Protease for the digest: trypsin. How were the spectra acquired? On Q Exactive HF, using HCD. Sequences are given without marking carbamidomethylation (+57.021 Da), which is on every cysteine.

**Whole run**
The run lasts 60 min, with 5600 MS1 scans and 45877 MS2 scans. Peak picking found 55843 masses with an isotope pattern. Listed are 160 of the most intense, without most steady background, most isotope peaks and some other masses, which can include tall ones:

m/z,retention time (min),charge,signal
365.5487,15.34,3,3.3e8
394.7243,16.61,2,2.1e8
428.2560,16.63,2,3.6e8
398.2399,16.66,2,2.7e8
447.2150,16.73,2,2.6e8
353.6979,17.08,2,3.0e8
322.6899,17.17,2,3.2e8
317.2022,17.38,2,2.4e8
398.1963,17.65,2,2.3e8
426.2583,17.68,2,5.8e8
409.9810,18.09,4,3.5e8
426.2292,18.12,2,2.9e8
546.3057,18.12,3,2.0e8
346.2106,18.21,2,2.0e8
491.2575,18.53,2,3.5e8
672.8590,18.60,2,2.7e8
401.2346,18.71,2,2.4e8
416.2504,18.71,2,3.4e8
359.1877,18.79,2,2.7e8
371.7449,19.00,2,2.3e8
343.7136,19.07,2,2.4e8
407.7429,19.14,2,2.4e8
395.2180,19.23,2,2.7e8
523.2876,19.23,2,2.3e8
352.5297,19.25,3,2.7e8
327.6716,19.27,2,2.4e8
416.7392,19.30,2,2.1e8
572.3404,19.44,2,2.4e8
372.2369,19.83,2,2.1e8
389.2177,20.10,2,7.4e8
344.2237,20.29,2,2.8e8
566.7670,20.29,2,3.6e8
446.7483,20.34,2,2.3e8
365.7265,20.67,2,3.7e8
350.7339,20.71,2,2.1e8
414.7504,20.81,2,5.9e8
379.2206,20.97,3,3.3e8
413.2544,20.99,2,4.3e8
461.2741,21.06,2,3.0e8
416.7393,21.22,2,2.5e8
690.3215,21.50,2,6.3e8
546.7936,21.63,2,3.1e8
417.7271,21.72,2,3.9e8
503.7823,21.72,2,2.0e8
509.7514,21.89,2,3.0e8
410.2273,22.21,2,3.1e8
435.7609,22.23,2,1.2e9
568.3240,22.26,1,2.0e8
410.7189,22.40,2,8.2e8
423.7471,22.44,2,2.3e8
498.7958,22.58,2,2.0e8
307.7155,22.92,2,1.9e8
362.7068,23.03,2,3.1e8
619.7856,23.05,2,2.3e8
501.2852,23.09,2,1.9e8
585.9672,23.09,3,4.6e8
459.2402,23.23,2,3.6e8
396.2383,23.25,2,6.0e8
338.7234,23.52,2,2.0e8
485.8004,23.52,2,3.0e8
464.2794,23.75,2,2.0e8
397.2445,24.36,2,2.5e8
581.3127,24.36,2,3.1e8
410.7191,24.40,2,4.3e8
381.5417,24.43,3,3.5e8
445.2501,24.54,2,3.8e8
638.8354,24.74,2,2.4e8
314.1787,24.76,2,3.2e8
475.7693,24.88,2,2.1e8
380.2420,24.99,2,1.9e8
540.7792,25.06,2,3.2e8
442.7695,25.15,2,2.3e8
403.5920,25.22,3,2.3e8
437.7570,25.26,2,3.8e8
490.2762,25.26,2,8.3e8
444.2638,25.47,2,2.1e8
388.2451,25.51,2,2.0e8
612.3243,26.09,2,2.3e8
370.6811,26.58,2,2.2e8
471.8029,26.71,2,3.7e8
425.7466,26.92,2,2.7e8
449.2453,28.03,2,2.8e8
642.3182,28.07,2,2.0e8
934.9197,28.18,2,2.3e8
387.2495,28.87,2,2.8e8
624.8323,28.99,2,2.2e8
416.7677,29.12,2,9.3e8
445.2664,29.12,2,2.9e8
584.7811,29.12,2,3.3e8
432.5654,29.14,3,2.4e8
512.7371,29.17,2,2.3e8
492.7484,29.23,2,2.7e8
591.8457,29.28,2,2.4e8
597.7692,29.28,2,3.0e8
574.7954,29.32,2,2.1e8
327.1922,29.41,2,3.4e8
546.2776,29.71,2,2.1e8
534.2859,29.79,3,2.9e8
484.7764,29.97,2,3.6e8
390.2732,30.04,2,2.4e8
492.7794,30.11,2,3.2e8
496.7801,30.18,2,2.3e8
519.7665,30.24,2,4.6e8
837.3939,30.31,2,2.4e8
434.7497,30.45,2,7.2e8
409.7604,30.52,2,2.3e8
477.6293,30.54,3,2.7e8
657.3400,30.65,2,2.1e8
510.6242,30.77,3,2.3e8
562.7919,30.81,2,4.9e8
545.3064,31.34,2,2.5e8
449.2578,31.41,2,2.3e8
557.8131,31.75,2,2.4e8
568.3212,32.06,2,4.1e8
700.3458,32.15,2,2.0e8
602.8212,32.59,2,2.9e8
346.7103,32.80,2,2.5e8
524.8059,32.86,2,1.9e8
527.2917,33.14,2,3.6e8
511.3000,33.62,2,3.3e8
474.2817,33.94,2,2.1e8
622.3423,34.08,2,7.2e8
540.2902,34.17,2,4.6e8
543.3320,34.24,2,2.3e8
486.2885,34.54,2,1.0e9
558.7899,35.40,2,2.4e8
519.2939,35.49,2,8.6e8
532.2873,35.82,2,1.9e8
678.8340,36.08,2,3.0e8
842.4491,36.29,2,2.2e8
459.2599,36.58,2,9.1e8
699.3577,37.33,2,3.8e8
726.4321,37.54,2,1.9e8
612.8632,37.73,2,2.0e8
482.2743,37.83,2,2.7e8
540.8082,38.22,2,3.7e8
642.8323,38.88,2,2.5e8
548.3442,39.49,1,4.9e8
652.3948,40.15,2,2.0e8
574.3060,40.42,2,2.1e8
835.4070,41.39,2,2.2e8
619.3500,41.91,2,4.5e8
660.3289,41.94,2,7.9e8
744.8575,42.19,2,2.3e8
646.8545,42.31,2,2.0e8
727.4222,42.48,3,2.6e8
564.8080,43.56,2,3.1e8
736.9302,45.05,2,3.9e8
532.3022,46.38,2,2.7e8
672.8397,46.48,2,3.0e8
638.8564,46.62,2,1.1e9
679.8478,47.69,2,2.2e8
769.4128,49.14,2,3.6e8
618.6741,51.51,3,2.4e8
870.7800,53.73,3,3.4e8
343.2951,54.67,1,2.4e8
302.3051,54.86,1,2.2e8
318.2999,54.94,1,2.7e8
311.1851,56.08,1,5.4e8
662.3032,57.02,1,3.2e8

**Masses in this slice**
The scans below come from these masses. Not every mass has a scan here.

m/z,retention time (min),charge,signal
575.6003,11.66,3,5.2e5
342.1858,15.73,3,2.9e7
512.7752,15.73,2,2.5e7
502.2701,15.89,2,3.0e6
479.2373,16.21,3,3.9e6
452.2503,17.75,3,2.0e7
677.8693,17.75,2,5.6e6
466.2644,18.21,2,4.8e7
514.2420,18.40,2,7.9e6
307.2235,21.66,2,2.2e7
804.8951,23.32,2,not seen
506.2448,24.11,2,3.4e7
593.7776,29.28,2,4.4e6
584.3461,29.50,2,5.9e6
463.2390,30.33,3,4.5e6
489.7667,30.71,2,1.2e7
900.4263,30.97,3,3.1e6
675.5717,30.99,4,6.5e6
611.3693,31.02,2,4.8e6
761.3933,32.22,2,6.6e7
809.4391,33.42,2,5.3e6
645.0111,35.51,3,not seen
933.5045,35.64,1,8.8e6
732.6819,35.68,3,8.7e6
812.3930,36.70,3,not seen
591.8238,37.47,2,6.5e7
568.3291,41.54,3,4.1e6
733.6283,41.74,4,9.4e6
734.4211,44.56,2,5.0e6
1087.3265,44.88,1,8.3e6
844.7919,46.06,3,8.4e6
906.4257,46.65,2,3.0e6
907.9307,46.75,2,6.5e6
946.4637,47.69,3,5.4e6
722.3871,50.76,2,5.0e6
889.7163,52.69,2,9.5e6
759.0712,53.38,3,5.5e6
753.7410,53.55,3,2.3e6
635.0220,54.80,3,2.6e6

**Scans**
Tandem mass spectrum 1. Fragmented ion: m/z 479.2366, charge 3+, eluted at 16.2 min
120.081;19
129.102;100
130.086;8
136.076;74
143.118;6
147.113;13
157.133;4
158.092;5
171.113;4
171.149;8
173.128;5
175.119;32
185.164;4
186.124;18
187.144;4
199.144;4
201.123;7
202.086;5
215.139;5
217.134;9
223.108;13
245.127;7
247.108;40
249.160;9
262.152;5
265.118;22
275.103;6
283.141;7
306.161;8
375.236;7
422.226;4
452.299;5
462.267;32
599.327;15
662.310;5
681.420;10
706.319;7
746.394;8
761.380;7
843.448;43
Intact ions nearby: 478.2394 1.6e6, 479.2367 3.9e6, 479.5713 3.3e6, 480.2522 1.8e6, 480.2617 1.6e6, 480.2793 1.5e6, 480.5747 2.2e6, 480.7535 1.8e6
Proposed peptides:
1. EYDGKPFHSISR (0.99)
Fragment matches: 136.076 Y immonium | 843.448 y7 | 462.267 y4 | 175.119 y1 | 265.118 a2 | 120.081 F immonium | 186.124 internal-GK | 599.327 y5 | 746.394 y6 | 245.127 y2-NH3 | 201.123 internal-SI | 375.236 y3 | 275.103 b2-H2O | 262.152 y2 | 158.092 y1-NH3 | 173.128 internal-SI-CO | 422.226 y7^2+

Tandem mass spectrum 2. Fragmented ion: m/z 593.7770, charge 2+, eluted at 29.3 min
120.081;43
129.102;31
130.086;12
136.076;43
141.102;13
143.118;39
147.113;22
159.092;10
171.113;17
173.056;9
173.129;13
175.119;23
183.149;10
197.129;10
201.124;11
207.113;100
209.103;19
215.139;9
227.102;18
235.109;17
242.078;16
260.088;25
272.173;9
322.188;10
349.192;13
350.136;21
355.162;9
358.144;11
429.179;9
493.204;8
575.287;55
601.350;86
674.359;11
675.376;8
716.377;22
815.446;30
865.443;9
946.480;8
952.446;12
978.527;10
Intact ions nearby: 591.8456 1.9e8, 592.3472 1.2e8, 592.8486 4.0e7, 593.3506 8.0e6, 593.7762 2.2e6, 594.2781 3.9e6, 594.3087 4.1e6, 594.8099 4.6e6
Proposed peptides:
1. SFDYVPEMAK (0.99)
Fragment matches: 207.113 a2 | 575.287 y5 | 120.081 F immonium | 136.076 Y immonium | 129.102 y1-H2O | 147.113 y1 | 350.136 b3 | 227.102 internal-PE | 235.109 b2 | 349.192 y3 | 130.086 y1-NH3 | 952.446 y8 | 358.144 internal-PEM | 201.124 y2-NH3 | 674.359 y6 | 197.129 internal-VP | 429.179 internal-PEMA

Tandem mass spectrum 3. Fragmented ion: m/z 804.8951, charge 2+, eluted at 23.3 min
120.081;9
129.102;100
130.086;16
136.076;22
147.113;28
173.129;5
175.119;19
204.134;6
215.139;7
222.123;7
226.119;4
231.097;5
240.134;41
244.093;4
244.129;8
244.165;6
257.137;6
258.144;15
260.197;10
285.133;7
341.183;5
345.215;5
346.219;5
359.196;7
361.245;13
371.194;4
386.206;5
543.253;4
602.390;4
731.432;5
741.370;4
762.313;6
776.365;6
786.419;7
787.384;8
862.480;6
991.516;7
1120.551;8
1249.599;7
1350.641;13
Proposed peptides:
1. EKTEEEMEQITLK selected as M+1 (0.99)
Fragment matches: 129.102 y1-H2O | 240.134 b2-H2O | 147.113 y1 | 130.086 y1-NH3 | 258.144 b2 | 1350.641 y11 | 361.245 y3 | 260.197 y2 | 1120.551 y9 | 1249.599 y10 | 991.516 y8 | 359.196 b3 | 215.139 internal-IT | 862.480 y7 | 341.183 b3-H2O | 231.097 internal-TE | 731.432 y6 | 602.390 y5 | 371.194 internal-EQI

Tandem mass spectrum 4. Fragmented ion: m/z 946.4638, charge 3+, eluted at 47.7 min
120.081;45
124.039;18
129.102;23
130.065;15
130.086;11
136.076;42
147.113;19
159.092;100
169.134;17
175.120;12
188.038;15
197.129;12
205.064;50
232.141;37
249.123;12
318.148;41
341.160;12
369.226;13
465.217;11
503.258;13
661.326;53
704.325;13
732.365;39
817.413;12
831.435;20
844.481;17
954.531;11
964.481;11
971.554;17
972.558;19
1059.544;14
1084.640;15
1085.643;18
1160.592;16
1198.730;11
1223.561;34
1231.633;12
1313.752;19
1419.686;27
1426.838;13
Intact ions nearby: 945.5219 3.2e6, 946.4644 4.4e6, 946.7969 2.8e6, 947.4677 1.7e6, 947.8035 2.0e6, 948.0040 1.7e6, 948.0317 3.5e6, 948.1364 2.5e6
Proposed peptides:
1. IPSYNELFSGDPVWATLDVAGTGVDGR selected as M+1 (0.99)
Fragment matches: 159.092 W immonium | 661.326 y7 | 120.081 F immonium | 136.076 Y immonium | 732.365 y8 | 232.141 y2 | 1223.561 b11 | 1419.686 b13 | 831.435 y9 | 169.134 internal-PV-CO | 1160.592 y12 | 1059.544 y11 | 704.325 b6 | 503.258 y5 | 1231.633 y13 | 817.413 b7 | 197.129 internal-PV | 175.120 y1 | 465.217 y10-NH3^2+ | 964.481 b8

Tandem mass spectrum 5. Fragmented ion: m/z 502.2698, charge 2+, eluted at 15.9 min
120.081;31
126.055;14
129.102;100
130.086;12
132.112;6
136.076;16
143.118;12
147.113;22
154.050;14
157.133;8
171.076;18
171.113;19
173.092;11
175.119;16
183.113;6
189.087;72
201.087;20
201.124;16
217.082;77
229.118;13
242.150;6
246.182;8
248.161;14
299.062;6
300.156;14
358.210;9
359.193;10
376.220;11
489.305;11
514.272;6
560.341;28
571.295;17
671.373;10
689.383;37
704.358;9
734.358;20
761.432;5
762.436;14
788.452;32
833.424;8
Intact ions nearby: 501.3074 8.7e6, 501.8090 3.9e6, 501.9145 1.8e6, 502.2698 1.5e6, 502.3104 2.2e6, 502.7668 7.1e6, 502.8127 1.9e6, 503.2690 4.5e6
Proposed peptides:
1. VAVYGGPANR (0.90)
Fragment matches: 734.358 y7 | 171.113 b2 | 571.295 y6 | 136.076 Y immonium | 175.119 y1 | 143.118 a2 | 833.424 y8 | 514.272 y5

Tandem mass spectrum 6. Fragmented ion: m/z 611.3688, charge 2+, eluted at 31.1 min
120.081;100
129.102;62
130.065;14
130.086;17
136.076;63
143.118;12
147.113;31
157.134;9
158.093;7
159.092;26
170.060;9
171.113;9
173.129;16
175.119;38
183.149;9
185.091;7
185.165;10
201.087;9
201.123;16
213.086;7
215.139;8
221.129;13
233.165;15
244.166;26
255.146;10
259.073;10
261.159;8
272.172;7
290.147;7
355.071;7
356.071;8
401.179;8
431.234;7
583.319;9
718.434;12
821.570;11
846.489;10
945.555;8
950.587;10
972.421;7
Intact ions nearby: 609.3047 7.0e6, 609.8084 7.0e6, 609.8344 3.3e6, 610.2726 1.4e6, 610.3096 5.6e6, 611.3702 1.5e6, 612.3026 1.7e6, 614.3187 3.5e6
Proposed peptides:
1. RDEPILLLPR (0.90)
Fragment matches: 175.119 y1 | 821.570 y7 | 255.146 y2-NH3 | 401.179 b3 | 272.172 y2 | 158.093 y1-NH3

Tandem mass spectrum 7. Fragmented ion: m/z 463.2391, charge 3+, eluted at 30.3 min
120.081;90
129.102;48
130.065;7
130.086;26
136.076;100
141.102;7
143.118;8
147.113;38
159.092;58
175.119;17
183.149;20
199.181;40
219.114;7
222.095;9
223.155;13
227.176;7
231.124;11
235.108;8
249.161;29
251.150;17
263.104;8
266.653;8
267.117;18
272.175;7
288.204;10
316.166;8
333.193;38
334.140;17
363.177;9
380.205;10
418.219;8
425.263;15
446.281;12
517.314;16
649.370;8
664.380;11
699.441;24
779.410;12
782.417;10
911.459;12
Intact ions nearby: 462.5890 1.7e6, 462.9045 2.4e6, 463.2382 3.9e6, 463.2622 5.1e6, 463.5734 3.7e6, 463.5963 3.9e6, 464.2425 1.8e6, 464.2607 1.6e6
Proposed peptides:
1. KHNPMDFALWK selected as M+1 (0.99)
Fragment matches: 120.081 F immonium | 159.092 W immonium | 129.102 y1-H2O | 147.113 y1 | 333.193 y2 | 130.086 y1-NH3 | 334.140 internal-DFA | 517.314 y4 | 779.410 y6 | 446.281 y3 | 664.380 y5 | 380.205 b3 | 363.177 b3-NH3 | 316.166 y2-NH3

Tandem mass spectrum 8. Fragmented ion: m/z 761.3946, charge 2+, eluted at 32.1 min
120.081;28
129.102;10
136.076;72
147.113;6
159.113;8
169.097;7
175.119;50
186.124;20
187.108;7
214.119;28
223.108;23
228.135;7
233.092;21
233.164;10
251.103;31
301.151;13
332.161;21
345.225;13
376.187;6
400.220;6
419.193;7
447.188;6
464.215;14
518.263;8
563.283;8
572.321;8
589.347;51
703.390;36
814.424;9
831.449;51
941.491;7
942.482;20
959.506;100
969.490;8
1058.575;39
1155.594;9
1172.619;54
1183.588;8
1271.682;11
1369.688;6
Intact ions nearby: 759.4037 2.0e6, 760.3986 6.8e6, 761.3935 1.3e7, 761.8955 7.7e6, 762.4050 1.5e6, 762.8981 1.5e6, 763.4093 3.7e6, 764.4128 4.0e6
Proposed peptides:
1. YSVNVQQNPFGIR (0.99)
Fragment matches: 959.506 y8 | 136.076 Y immonium | 1172.619 y10 | 589.347 y5 | 831.449 y7 | 175.119 y1 | 1058.575 y9 | 703.390 y6 | 251.103 b2 | 120.081 F immonium | 214.119 internal-VN | 223.108 a2 | 332.161 b3-H2O | 233.092 b2-H2O | 186.124 internal-VN-CO | 942.482 y8-NH3 | 464.215 b4 | 301.151 internal-SVN | 345.225 y3 | 1271.682 y11 | 814.424 y7-NH3 | 1155.594 y10-NH3 | 563.283 b5 | 159.113 internal-SV-CO | 572.321 y5-NH3 | 169.097 internal-SV-H2O | 187.108 internal-SV | 228.135 internal-VQ | 447.188 b4-NH3 | 400.220 internal-SVNV

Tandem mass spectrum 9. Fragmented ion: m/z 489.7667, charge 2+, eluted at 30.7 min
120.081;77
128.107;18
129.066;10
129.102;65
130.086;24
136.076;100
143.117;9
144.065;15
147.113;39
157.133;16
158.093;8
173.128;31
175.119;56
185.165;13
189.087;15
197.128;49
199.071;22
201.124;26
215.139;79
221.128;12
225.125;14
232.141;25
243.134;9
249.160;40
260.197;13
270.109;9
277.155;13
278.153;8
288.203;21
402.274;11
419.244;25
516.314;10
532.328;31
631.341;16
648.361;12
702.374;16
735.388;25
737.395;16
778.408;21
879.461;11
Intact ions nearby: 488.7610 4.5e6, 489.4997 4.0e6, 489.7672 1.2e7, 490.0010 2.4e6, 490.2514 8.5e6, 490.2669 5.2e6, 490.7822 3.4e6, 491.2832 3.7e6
Proposed peptides:
1. VTFDELVR (0.99)
Fragment matches: 120.081 F immonium | 175.119 y1 | 173.128 a2 | 201.124 b2 | 778.408 y6 | 631.341 y5 | 879.461 y7 | 516.314 y4 | 158.093 y1-NH3

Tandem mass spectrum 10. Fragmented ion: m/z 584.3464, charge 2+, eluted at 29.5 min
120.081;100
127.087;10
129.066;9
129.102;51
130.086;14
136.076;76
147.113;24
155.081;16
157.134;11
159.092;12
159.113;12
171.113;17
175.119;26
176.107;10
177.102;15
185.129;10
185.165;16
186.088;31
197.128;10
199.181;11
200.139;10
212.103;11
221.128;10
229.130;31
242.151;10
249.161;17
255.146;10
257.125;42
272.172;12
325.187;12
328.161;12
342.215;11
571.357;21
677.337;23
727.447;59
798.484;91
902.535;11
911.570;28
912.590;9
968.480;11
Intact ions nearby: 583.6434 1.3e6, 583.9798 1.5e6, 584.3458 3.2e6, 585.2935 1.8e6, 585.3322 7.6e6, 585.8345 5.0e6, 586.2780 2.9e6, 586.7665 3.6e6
Proposed peptides:
1. GAGAIAGVSVLPR (0.99)
Fragment matches: 798.484 y8 | 727.447 y7 | 257.125 b4 | 186.088 b3 | 229.130 a4 | 911.570 y9 | 175.119 y1 | 571.357 y5 | 272.172 y2 | 255.146 y2-NH3 | 242.151 internal-GAI | 129.066 b2

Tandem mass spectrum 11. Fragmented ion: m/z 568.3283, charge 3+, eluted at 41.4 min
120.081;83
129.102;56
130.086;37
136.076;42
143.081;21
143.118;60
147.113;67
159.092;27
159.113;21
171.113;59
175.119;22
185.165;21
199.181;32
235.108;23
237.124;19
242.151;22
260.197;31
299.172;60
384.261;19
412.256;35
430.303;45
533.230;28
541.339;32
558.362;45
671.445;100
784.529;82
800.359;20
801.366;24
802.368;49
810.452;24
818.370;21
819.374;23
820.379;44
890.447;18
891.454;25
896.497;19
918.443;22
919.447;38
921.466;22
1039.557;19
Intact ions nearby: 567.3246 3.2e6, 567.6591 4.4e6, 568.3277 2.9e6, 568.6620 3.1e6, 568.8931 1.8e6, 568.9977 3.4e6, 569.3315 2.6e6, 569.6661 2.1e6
Proposed peptides:
1. EREDLSSVILQGLIK selected as M+3 (0.90)
Fragment matches: 671.445 y6 | 784.529 y7 | 147.113 y1 | 299.172 internal-LQG | 129.102 y1-H2O | 558.362 y5 | 430.303 y4 | 130.086 y1-NH3 | 412.256 internal-ILQG | 541.339 y5-NH3 | 260.197 y2

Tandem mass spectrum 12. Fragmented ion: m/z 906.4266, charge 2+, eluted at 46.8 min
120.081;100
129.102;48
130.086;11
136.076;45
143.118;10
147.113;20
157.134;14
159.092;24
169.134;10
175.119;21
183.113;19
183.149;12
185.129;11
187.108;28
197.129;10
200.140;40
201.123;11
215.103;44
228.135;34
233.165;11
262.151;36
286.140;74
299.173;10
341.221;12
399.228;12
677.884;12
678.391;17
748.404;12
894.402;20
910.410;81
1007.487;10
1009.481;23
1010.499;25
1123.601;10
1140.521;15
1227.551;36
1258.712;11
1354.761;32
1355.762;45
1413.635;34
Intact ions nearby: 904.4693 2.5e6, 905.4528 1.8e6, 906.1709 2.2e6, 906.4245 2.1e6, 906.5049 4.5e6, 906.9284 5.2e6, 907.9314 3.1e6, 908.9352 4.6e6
Proposed peptides:
1. DVAIWSMVPAMSFDSR (0.99)
Fragment matches: 120.081 F immonium | 910.410 y8 | 286.140 b3 | 215.103 b2 | 1227.551 y11 | 262.151 y2 | 1413.635 y12 | 187.108 a2 | 159.092 W immonium | 1009.481 y9 | 175.119 y1 | 1140.521 y10 | 157.134 internal-AI-CO | 399.228 b4 | 185.129 internal-AI | 169.134 internal-VP-CO | 197.129 internal-VP

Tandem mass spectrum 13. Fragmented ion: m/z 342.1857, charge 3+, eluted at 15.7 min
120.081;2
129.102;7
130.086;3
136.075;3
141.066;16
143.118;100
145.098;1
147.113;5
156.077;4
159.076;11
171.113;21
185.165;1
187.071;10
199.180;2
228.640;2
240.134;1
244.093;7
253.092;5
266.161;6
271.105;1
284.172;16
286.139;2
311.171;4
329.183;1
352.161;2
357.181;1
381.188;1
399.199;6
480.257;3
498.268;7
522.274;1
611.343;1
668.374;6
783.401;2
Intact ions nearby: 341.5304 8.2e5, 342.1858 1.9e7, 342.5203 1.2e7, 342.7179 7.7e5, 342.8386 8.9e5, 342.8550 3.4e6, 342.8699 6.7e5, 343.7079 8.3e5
Proposed peptides:
1. AVADGLVDHK (0.99)
Fragment matches: 143.118 a2 | 171.113 b2 | 284.172 y2 | 159.076 internal-AD-CO | 187.071 internal-AD | 498.268 y4 | 244.093 internal-ADG | 129.102 y1-H2O | 668.374 y6 | 266.161 y2-H2O | 399.199 y3 | 253.092 internal-DH | 147.113 y1 | 130.086 y1-NH3 | 480.257 y4-H2O | 783.401 y7 | 352.161 internal-VDH | 286.139 internal-VAD | 329.183 a4 | 381.188 y3-H2O | 357.181 b4

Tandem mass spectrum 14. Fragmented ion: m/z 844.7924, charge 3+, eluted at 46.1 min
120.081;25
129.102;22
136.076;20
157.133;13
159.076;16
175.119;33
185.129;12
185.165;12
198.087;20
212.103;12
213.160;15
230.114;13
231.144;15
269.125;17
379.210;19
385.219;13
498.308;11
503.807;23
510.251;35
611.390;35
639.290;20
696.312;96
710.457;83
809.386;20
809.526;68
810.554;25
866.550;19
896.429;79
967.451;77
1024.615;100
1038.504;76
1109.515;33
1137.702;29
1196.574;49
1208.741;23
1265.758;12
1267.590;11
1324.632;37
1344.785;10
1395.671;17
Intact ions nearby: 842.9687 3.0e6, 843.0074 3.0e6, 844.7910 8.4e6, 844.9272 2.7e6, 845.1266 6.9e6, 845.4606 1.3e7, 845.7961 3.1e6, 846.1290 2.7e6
Proposed peptides:
1. RLDIIVVGTGLAGASAAASLGEMGFR (0.99)
Fragment matches: 1024.615 b10 | 696.312 y6 | 710.457 b6 | 896.429 y8 | 1038.504 y10 | 809.526 b7 | 1196.574 y12 | 1324.632 y14 | 510.251 y4 | 611.390 b5 | 175.119 y1 | 1137.702 b11 | 120.081 F immonium | 503.807 b10-H2O^2+ | 1208.741 b12 | 639.290 y5 | 866.550 b8 | 379.210 y3 | 1395.671 y15 | 159.076 internal-GT | 213.160 internal-IV | 385.219 b3 | 157.133 internal-LA-CO | 230.114 internal-ASA | 185.129 internal-LA | 185.165 internal-IV-CO | 1265.758 b13 | 212.103 internal-ASA-H2O | 498.308 b4

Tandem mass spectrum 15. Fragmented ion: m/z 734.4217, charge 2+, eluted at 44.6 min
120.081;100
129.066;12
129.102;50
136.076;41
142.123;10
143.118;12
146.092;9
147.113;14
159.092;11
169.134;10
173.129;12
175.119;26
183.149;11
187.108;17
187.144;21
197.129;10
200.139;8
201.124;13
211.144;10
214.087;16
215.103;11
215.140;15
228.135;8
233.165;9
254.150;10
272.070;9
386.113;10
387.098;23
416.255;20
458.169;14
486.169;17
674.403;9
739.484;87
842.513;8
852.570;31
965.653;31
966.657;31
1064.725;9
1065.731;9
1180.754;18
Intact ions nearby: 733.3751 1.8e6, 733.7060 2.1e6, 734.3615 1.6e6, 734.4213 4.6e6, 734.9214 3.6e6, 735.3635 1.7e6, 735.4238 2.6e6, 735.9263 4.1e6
Proposed peptides:
1. QCDVLLPLIGIAR (0.99)
Fragment matches: 739.484 y7 | 966.657 y9 isotope | 852.570 y8 | 965.653 y9 | 175.119 y1 | 387.098 b3-NH3 | 486.169 b4-NH3 | 386.113 b3-H2O | 272.070 b2-NH3 | 1065.731 y10 isotope | 1064.725 y10

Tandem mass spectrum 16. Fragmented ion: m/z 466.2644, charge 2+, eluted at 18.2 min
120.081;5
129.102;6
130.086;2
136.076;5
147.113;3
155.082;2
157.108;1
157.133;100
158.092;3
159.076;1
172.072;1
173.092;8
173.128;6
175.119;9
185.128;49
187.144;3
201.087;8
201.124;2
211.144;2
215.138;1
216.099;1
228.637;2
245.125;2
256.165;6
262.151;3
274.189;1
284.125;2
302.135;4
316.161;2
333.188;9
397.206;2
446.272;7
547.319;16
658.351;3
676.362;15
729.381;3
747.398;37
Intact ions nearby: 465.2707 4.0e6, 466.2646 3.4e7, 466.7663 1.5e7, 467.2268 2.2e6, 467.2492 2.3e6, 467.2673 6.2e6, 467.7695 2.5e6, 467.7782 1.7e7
Proposed peptides:
1. ALAETIASR (0.99)
Fragment matches: 157.133 a2 | 185.128 b2 | 747.398 y7 | 547.319 y5 | 676.362 y6 | 333.188 y3 | 175.119 y1 | 173.092 internal-AE-CO | 201.087 internal-AE | 446.272 y4 | 256.165 b3 | 302.135 internal-AET | 729.381 y7-H2O | 262.151 y2 | 187.144 internal-TI-CO | 158.092 y1-NH3 | 658.351 y6-H2O | 316.161 y3-NH3 | 245.125 y2-NH3 | 284.125 internal-AET-H2O | 215.138 internal-TI | 157.108 y1-H2O | 159.076 internal-AS

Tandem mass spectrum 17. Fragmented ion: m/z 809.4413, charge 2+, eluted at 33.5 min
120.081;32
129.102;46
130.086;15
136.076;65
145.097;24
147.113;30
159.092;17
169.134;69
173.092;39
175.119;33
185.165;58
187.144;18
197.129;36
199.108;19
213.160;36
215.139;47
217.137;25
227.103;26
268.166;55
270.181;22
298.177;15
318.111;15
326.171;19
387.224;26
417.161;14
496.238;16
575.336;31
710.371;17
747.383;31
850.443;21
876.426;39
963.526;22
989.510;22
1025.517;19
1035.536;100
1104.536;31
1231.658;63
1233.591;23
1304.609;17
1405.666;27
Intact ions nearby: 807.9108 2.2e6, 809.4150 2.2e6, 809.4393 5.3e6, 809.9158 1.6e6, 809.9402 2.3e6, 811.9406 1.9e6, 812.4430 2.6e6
Proposed peptides:
1. ATITPVPEVTLGEYK (0.90)
Fragment matches: 1035.536 y9 | 136.076 Y immonium | 1231.658 y11 | 268.166 b3-H2O | 129.102 y1-H2O | 173.092 b2 | 147.113 y1 | 387.224 b4 | 145.097 a2 | 326.171 internal-VPE | 710.371 y6 | 496.238 y4 | 298.177 internal-TPV | 130.086 y1-NH3

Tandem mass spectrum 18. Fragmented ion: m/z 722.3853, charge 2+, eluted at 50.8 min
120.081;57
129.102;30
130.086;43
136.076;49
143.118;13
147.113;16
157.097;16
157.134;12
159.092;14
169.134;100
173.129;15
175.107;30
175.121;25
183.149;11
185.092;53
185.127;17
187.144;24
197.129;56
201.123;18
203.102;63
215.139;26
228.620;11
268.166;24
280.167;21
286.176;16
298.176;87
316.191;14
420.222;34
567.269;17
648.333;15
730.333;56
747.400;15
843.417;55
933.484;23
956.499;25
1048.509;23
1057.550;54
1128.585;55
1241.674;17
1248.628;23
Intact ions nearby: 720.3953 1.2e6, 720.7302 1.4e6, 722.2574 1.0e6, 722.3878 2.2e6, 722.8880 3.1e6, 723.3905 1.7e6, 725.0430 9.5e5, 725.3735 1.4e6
Proposed peptides:
1. TTIATLLYNMFR (0.99)
Fragment matches: 298.176 b3-H2O | 203.102 b2 | 120.081 F immonium | 197.129 internal-TI-H2O | 730.333 y5 | 843.417 y6 | 1128.585 y9 | 1057.550 y8 | 185.092 b2-H2O | 136.076 Y immonium | 175.107 a2 | 215.139 internal-TI | 175.121 y1 | 956.499 y7 | 268.166 internal-TIA-H2O | 187.144 internal-TI-CO | 567.269 y4 | 1241.674 y10 | 185.127 internal-IA | 286.176 internal-TIA | 157.134 internal-IA-CO

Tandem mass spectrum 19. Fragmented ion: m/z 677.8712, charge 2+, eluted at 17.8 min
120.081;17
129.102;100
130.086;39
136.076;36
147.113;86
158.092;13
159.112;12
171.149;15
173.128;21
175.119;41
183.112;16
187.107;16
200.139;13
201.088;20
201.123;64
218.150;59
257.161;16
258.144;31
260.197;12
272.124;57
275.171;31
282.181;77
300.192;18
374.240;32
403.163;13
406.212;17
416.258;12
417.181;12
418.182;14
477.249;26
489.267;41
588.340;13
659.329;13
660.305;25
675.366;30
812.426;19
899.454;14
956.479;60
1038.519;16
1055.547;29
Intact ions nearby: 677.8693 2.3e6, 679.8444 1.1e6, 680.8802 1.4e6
Proposed peptides:
1. LSVVGSHSVN[Deamidated]GVAK (0.99)
Fragment matches: 129.102 y1-H2O | 147.113 y1 | 282.181 b3-H2O | 201.123 b2 | 956.479 y10 | 218.150 y2 | 272.124 internal-VN[Deamidated]G | 489.267 y5 | 130.086 y1-NH3 | 374.240 y4 | 675.366 y7 | 1055.547 y11 | 173.128 a2 | 812.426 y8 | 300.192 b3 | 183.112 b2-H2O | 1038.519 b11 | 187.107 internal-SV | 899.454 y9 | 588.340 y6 | 200.139 y2-H2O | 159.112 internal-SV-CO

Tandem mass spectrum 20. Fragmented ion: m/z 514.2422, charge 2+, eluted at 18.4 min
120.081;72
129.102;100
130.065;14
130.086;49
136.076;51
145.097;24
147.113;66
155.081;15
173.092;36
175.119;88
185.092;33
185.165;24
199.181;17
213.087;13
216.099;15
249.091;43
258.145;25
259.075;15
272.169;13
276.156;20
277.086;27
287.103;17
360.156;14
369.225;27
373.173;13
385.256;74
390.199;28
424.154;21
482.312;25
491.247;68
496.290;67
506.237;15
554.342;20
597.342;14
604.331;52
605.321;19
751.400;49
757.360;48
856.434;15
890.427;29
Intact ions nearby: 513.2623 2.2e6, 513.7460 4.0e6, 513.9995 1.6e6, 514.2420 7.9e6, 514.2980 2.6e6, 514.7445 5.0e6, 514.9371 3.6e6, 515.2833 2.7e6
Proposed peptides:
1. M[Oxidation]EFLTNEK (0.99)
Fragment matches: 129.102 y1-H2O | 120.081 F immonium | 491.247 y4 | 147.113 y1 | 604.331 y5 | 751.400 y6 | 130.086 y1-NH3 | 249.091 a2 | 390.199 y3 | 277.086 b2 | 258.145 y2-H2O | 424.154 b3 | 276.156 y2 | 259.075 b2-H2O | 360.156 b3-CH4SO | 373.173 y3-NH3 | 213.087 b2-CH4SO

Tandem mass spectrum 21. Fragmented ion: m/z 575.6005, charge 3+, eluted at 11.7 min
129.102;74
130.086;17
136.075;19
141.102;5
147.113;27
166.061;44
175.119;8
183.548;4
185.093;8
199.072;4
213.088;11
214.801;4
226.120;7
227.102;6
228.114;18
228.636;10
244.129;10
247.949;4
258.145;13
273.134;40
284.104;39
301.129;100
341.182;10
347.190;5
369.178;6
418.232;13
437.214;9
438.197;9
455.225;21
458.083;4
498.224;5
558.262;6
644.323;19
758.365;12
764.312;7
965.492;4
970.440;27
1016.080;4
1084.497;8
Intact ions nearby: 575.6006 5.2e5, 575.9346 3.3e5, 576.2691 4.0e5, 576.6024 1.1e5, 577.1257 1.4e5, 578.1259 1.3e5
Proposed peptides:
1. YHPDKNPDNPEAAEK (0.99)
Fragment matches: 301.129 b2 | 129.102 y1-H2O | 273.134 a2 | 970.440 y9 | 147.113 y1 | 455.225 internal-PDKN | 644.323 y6 | 136.075 Y immonium | 130.086 y1-NH3 | 258.145 y2-H2O | 418.232 y4 | 758.365 y7 | 213.088 internal-PD | 341.182 internal-PDK | 244.129 internal-DK | 1084.497 y10 | 185.093 internal-PD-CO | 369.178 b6-H2O^2+ | 227.102 internal-PE | 347.190 y3

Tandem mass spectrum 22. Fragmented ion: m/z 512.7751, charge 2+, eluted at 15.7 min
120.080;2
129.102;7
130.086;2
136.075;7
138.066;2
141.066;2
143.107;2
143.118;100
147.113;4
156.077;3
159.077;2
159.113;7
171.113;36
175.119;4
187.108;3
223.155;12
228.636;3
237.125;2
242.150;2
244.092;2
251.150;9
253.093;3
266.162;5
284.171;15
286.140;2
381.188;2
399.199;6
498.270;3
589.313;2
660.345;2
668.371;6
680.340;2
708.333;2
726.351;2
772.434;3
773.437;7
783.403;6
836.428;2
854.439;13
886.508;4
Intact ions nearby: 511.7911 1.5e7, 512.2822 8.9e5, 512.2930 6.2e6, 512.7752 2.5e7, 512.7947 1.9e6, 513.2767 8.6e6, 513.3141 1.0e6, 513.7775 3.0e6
Same neutral mass as scan 13, in a different charge state and at about the same time. Recurring here: scan 13's b2, y1, y2, y3, y4, y6 and y7.
Proposed peptides:
1. AVADGLVDHK (0.99)
Fragment matches: 143.118 a2 | 171.113 b2 | 284.171 y2 | 854.439 y8 | 129.102 y1-H2O | 783.403 y7 | 668.371 y6 | 399.199 y3 | 266.162 y2-H2O | 147.113 y1 | 253.093 internal-DH | 498.270 y4 | 836.428 y8-H2O | 381.188 y3-H2O | 242.150 b3 | 244.092 internal-ADG | 286.140 internal-VAD | 130.086 y1-NH3

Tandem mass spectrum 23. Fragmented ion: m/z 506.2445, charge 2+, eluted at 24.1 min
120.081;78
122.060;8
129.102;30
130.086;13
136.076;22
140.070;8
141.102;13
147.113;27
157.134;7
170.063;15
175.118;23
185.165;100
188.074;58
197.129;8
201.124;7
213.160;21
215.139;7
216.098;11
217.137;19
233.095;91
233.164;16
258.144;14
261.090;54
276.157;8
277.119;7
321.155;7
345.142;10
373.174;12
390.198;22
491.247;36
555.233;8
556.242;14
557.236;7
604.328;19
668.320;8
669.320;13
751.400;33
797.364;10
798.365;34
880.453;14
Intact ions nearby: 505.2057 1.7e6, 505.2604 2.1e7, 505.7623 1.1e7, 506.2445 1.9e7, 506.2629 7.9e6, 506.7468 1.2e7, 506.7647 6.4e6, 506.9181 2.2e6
Against scan 20, the neutral mass is about 16.00 Da lighter. Shared peaks include that scan's y1, y2, y3, y4, y5 and y6. Shifted by that mass: that scan's b2 to 261.090.
Proposed peptides:
1. MEFLTNEK (0.99)
Fragment matches: 233.095 a2 | 120.081 F immonium | 261.090 b2 | 491.247 y4 | 751.400 y6 | 129.102 y1-H2O | 147.113 y1 | 390.198 y3 | 604.328 y5 | 258.144 y2-H2O | 130.086 y1-NH3 | 373.174 y3-NH3 | 216.098 internal-TN | 345.142 internal-TNE | 197.129 internal-LT-H2O | 276.157 y2 | 215.139 internal-LT | 277.119 internal-EF

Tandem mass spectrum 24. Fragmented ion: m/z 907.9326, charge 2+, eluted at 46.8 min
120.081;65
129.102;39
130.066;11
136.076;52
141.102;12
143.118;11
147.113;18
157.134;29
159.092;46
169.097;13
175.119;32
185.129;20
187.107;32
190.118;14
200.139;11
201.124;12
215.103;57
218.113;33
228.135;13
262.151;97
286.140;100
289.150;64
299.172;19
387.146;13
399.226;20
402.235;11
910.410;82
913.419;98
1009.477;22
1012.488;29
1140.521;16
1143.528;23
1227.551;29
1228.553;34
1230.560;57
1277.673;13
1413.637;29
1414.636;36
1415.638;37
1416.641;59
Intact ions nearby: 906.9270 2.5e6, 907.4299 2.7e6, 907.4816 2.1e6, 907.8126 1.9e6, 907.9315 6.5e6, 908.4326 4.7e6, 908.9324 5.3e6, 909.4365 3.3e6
Proposed peptides:
1. DVAIWSMVPAMSFDSR selected as M+3 (0.99)
Fragment matches: 286.140 b3 | 262.151 y2 | 910.410 y8 | 120.081 F immonium | 1416.641 y12 3rd isotope | 215.103 b2 | 159.092 W immonium | 1415.638 y12 2nd isotope | 1414.636 y12 isotope | 1228.553 y11 isotope | 175.119 y1 | 187.107 a2 | 1227.551 y11 | 1413.637 y12 | 157.134 internal-AI-CO | 1009.477 y9 | 185.129 internal-AI | 399.226 b4 | 1140.521 y10 | 169.097 internal-PA | 141.102 internal-PA-CO

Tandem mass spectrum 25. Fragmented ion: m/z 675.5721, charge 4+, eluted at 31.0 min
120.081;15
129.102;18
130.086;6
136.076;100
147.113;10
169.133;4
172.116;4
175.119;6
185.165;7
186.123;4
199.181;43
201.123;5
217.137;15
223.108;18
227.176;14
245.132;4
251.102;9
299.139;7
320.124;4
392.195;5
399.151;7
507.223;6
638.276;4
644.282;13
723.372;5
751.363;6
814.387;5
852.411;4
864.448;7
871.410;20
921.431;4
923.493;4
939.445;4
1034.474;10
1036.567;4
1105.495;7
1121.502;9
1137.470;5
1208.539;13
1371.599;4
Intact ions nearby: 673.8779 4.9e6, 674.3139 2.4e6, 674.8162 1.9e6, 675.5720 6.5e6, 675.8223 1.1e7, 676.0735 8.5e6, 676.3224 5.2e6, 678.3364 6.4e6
Proposed peptides:
1. LLSSGKDYLTSYYSSYGGIHDNMK (0.99)
Fragment matches: 136.076 Y immonium | 199.181 a2 | 871.410 y8 | 129.102 y1-H2O | 223.108 internal-SY-CO | 227.176 b2 | 1208.539 y11 | 644.282 y5 | 147.113 y1 | 1034.474 y9 | 1121.502 y10 | 251.102 internal-SY | 864.448 b8 | 507.223 y4 | 130.086 y1-NH3 | 814.387 y7 | 392.195 y3 | 201.123 internal-LS | 1371.599 y12 | 186.123 internal-GK

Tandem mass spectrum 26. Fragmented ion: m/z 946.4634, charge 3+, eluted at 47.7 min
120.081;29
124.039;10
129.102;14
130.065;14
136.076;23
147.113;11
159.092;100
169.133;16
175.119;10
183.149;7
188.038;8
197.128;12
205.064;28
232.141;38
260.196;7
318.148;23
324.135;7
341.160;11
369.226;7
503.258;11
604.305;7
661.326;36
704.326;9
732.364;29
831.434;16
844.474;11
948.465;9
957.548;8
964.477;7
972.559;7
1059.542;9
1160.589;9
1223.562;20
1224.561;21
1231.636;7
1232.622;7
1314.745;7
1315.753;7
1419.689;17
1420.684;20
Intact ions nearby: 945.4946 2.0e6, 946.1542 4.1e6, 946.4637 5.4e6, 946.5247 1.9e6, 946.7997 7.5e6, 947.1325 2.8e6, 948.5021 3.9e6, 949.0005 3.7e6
Proposed peptides:
1. IPSYNELFSGDPVWATLDVAGTGVDGR selected as M+1 (0.99)
Fragment matches: 159.092 W immonium | 232.141 y2 | 661.326 y7 | 732.364 y8 | 120.081 F immonium | 136.076 Y immonium | 1224.561 b11 isotope | 1420.684 b13 isotope | 1223.562 b11 | 1419.689 b13 | 169.133 internal-PV-CO | 831.434 y9 | 197.128 internal-PV | 503.258 y5 | 175.119 y1 | 1160.589 y12 | 1059.542 y11 | 704.326 b6 | 1231.636 y13 | 183.149 a2 | 964.477 b8 | 604.305 y6

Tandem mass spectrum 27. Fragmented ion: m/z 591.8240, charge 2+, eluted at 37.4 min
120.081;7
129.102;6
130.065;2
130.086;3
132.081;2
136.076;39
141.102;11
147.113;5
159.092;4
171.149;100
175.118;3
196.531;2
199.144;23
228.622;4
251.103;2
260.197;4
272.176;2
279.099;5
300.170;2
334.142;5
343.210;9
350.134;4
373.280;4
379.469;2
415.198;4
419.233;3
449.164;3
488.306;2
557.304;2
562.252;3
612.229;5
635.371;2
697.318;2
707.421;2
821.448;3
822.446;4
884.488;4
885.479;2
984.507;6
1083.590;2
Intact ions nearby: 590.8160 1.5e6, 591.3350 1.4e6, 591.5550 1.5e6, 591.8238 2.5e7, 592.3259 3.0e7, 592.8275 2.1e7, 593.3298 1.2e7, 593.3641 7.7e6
Proposed peptides:
1. VVYDAFDIIK (0.99)
Fragment matches: 171.149 a2 | 136.076 Y immonium | 199.144 b2 | 120.081 F immonium | 129.102 y1-H2O | 984.507 y8 | 147.113 y1 | 279.099 internal-YD | 334.142 internal-DAF | 260.197 y2 | 350.134 internal-YDA | 373.280 y3 | 130.086 y1-NH3 | 821.448 y7 | 449.164 internal-DAFD | 488.306 y4 | 635.371 y5 | 251.103 internal-YD-CO | 1083.590 y9

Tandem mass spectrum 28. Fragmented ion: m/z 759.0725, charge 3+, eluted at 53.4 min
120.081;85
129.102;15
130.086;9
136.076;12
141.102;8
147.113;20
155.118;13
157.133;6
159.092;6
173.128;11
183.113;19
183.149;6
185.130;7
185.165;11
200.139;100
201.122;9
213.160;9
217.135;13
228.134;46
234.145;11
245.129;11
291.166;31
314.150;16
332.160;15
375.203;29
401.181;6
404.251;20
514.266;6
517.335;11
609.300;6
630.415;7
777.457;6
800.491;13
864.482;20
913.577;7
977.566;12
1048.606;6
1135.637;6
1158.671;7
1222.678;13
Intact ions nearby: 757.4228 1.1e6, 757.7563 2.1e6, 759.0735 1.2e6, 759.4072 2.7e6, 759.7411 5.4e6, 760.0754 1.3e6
Proposed peptides:
1. NLFFSPFSISSALSM[Oxidation]ILLGSK (0.99)
Fragment matches: 200.139 a2 | 120.081 F immonium | 228.134 b2 | 291.166 y3 | 375.203 b3 | 404.251 y4 | 147.113 y1 | 864.482 y8 | 183.113 internal-SI-H2O | 314.150 internal-FSP-H2O | 332.160 internal-FSP | 129.102 y1-H2O | 217.135 internal-PF-CO | 1222.678 y12 | 800.491 y8-CH4SO | 977.566 y9 | 517.335 y5 | 173.128 internal-SI-CO | 234.145 y2 | 245.129 internal-PF | 130.086 y1-NH3 | 201.122 internal-SI | 1158.671 y12-CH4SO | 185.130 internal-AL | 630.415 y6 | 913.577 y9-CH4SO | 157.133 internal-AL-CO | 609.300 b5 | 777.457 y7 | 1135.637 y11 | 1048.606 y10

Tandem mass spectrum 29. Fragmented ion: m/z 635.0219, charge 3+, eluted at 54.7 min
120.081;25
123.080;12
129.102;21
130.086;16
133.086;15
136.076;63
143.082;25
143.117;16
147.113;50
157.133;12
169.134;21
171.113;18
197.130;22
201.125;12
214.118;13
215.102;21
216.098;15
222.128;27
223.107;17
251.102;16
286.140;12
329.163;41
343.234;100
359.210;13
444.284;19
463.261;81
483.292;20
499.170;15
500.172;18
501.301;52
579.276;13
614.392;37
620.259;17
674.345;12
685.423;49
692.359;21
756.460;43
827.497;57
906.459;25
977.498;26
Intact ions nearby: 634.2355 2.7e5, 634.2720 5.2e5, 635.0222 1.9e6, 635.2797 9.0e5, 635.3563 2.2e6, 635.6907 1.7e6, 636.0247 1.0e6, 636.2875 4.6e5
Proposed peptides: no reliable match

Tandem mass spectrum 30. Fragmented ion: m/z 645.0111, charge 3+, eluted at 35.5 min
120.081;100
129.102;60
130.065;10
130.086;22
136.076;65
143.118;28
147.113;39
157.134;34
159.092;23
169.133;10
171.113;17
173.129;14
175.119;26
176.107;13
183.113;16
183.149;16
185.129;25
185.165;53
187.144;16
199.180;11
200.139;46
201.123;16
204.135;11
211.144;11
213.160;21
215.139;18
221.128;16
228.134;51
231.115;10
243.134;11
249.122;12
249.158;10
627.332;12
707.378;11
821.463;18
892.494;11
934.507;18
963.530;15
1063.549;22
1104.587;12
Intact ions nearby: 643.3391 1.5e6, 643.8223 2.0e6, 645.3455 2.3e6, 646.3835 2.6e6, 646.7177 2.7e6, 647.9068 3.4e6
Proposed peptides:
1. LVVYHSQTAPLIDWYK (0.55)
2. none of these (0.45)
Fragment matches: 136.076 Y immonium | 129.102 y1-H2O | 185.165 a2 | 147.113 y1 | 159.092 W immonium | 130.086 y1-NH3 | 213.160 b2 | 934.507 y7

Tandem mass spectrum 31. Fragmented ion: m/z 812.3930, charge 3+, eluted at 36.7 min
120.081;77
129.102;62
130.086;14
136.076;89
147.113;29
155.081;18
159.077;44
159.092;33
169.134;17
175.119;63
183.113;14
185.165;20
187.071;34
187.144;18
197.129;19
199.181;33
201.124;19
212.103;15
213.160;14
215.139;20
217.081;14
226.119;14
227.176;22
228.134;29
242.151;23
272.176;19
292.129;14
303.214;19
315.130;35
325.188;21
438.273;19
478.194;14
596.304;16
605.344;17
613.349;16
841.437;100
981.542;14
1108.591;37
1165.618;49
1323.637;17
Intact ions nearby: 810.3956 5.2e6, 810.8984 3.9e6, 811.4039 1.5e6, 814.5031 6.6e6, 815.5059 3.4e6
Proposed peptides:
1. DAQYYQLNCLGPGLPMSTLHR selected as M+1 (0.90)
Fragment matches: 841.437 y7 | 136.076 Y immonium | 175.119 y1 | 1165.618 y11 | 159.077 a2 | 1108.591 y10 | 315.130 b3 | 187.071 b2 | 228.134 internal-LN | 242.151 internal-QL | 325.188 internal-LGPG | 215.139 internal-TL | 197.129 internal-TL-H2O | 155.081 internal-GP | 187.144 internal-TL-CO | 613.349 y5 | 212.103 internal-GPG | 478.194 b4 | 292.129 internal-QY

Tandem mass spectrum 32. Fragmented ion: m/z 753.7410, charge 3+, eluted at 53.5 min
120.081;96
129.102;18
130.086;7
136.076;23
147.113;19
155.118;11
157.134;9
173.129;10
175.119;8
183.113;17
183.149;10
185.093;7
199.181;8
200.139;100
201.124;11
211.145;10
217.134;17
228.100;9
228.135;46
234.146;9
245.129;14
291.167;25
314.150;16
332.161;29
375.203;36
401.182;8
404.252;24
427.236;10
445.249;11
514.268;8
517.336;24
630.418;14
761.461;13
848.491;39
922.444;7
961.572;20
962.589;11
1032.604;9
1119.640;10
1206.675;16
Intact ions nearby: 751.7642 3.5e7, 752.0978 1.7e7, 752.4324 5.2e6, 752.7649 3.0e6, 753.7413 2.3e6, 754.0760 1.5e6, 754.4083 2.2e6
Compared with scan 28, this peptide measures about 15.99 Da lighter. Shared peaks include that scan's b2, b3, y1, y2, y3, y4, y5 and y6. Moved by the same mass: that scan's y7 to 761.461, y8 to 848.491, y9 to 961.572, y10 to 1032.604, y11 to 1119.640.
Proposed peptides:
1. NLFFSPFSISSALSMILLGSK (0.99)
Fragment matches: 200.139 a2 | 120.081 F immonium | 228.135 b2 | 848.491 y8 | 375.203 b3 | 332.161 internal-FSP | 291.167 y3 | 517.336 y5 | 404.252 y4 | 961.572 y9 | 147.113 y1 | 129.102 y1-H2O | 217.134 internal-PF-CO | 183.113 internal-SI-H2O | 314.150 internal-FSP-H2O | 1206.675 y12 | 245.129 internal-PF | 630.418 y6 | 761.461 y7 | 201.124 internal-SI | 445.249 internal-LSMI | 1119.640 y11 | 173.129 internal-SI-CO | 234.146 y2 | 1032.604 y10 | 130.086 y1-NH3 | 922.444 b8-H2O | 185.093 internal-SP

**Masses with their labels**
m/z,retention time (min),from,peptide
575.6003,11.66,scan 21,YHPDKNPDNPEAAEK
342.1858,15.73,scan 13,AVADGLVDHK
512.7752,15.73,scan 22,AVADGLVDHK
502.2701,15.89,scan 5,VAVYGGPANR
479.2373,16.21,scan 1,EYDGKPFHSISR
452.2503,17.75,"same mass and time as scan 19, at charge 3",LSVVGSHSVN[Deamidated]GVAK
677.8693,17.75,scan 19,LSVVGSHSVN[Deamidated]GVAK
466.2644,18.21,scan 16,ALAETIASR
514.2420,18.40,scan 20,M[Oxidation]EFLTNEK
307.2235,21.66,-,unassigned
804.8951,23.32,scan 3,EKTEEEMEQITLK selected as M+1
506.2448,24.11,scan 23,MEFLTNEK
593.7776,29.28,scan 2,SFDYVPEMAK
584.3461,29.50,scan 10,GAGAIAGVSVLPR
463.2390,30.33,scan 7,KHNPMDFALWK selected as M+1
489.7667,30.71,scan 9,VTFDELVR
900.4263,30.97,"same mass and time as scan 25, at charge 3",LLSSGKDYLTSYYSSYGGIHDNMK
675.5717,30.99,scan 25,LLSSGKDYLTSYYSSYGGIHDNMK
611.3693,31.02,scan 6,RDEPILLLPR
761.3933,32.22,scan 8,YSVNVQQNPFGIR
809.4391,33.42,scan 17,ATITPVPEVTLGEYK
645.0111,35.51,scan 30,LVVYHSQTAPLIDWYK (uncertain)
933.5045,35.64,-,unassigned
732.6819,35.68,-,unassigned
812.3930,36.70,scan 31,DAQYYQLNCLGPGLPMSTLHR selected as M+1
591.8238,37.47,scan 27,VVYDAFDIIK
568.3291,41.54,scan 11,EREDLSSVILQGLIK selected as M+3
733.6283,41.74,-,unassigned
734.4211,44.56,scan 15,QCDVLLPLIGIAR
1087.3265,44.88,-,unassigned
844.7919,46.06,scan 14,RLDIIVVGTGLAGASAAASLGEMGFR
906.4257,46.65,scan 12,DVAIWSMVPAMSFDSR
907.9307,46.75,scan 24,DVAIWSMVPAMSFDSR selected as M+3
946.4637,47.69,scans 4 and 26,IPSYNELFSGDPVWATLDVAGTGVDGR selected as M+1
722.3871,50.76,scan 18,TTIATLLYNMFR
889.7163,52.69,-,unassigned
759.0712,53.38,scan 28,NLFFSPFSISSALSM[Oxidation]ILLGSK
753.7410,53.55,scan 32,NLFFSPFSISSALSMILLGSK
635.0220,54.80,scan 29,unassigned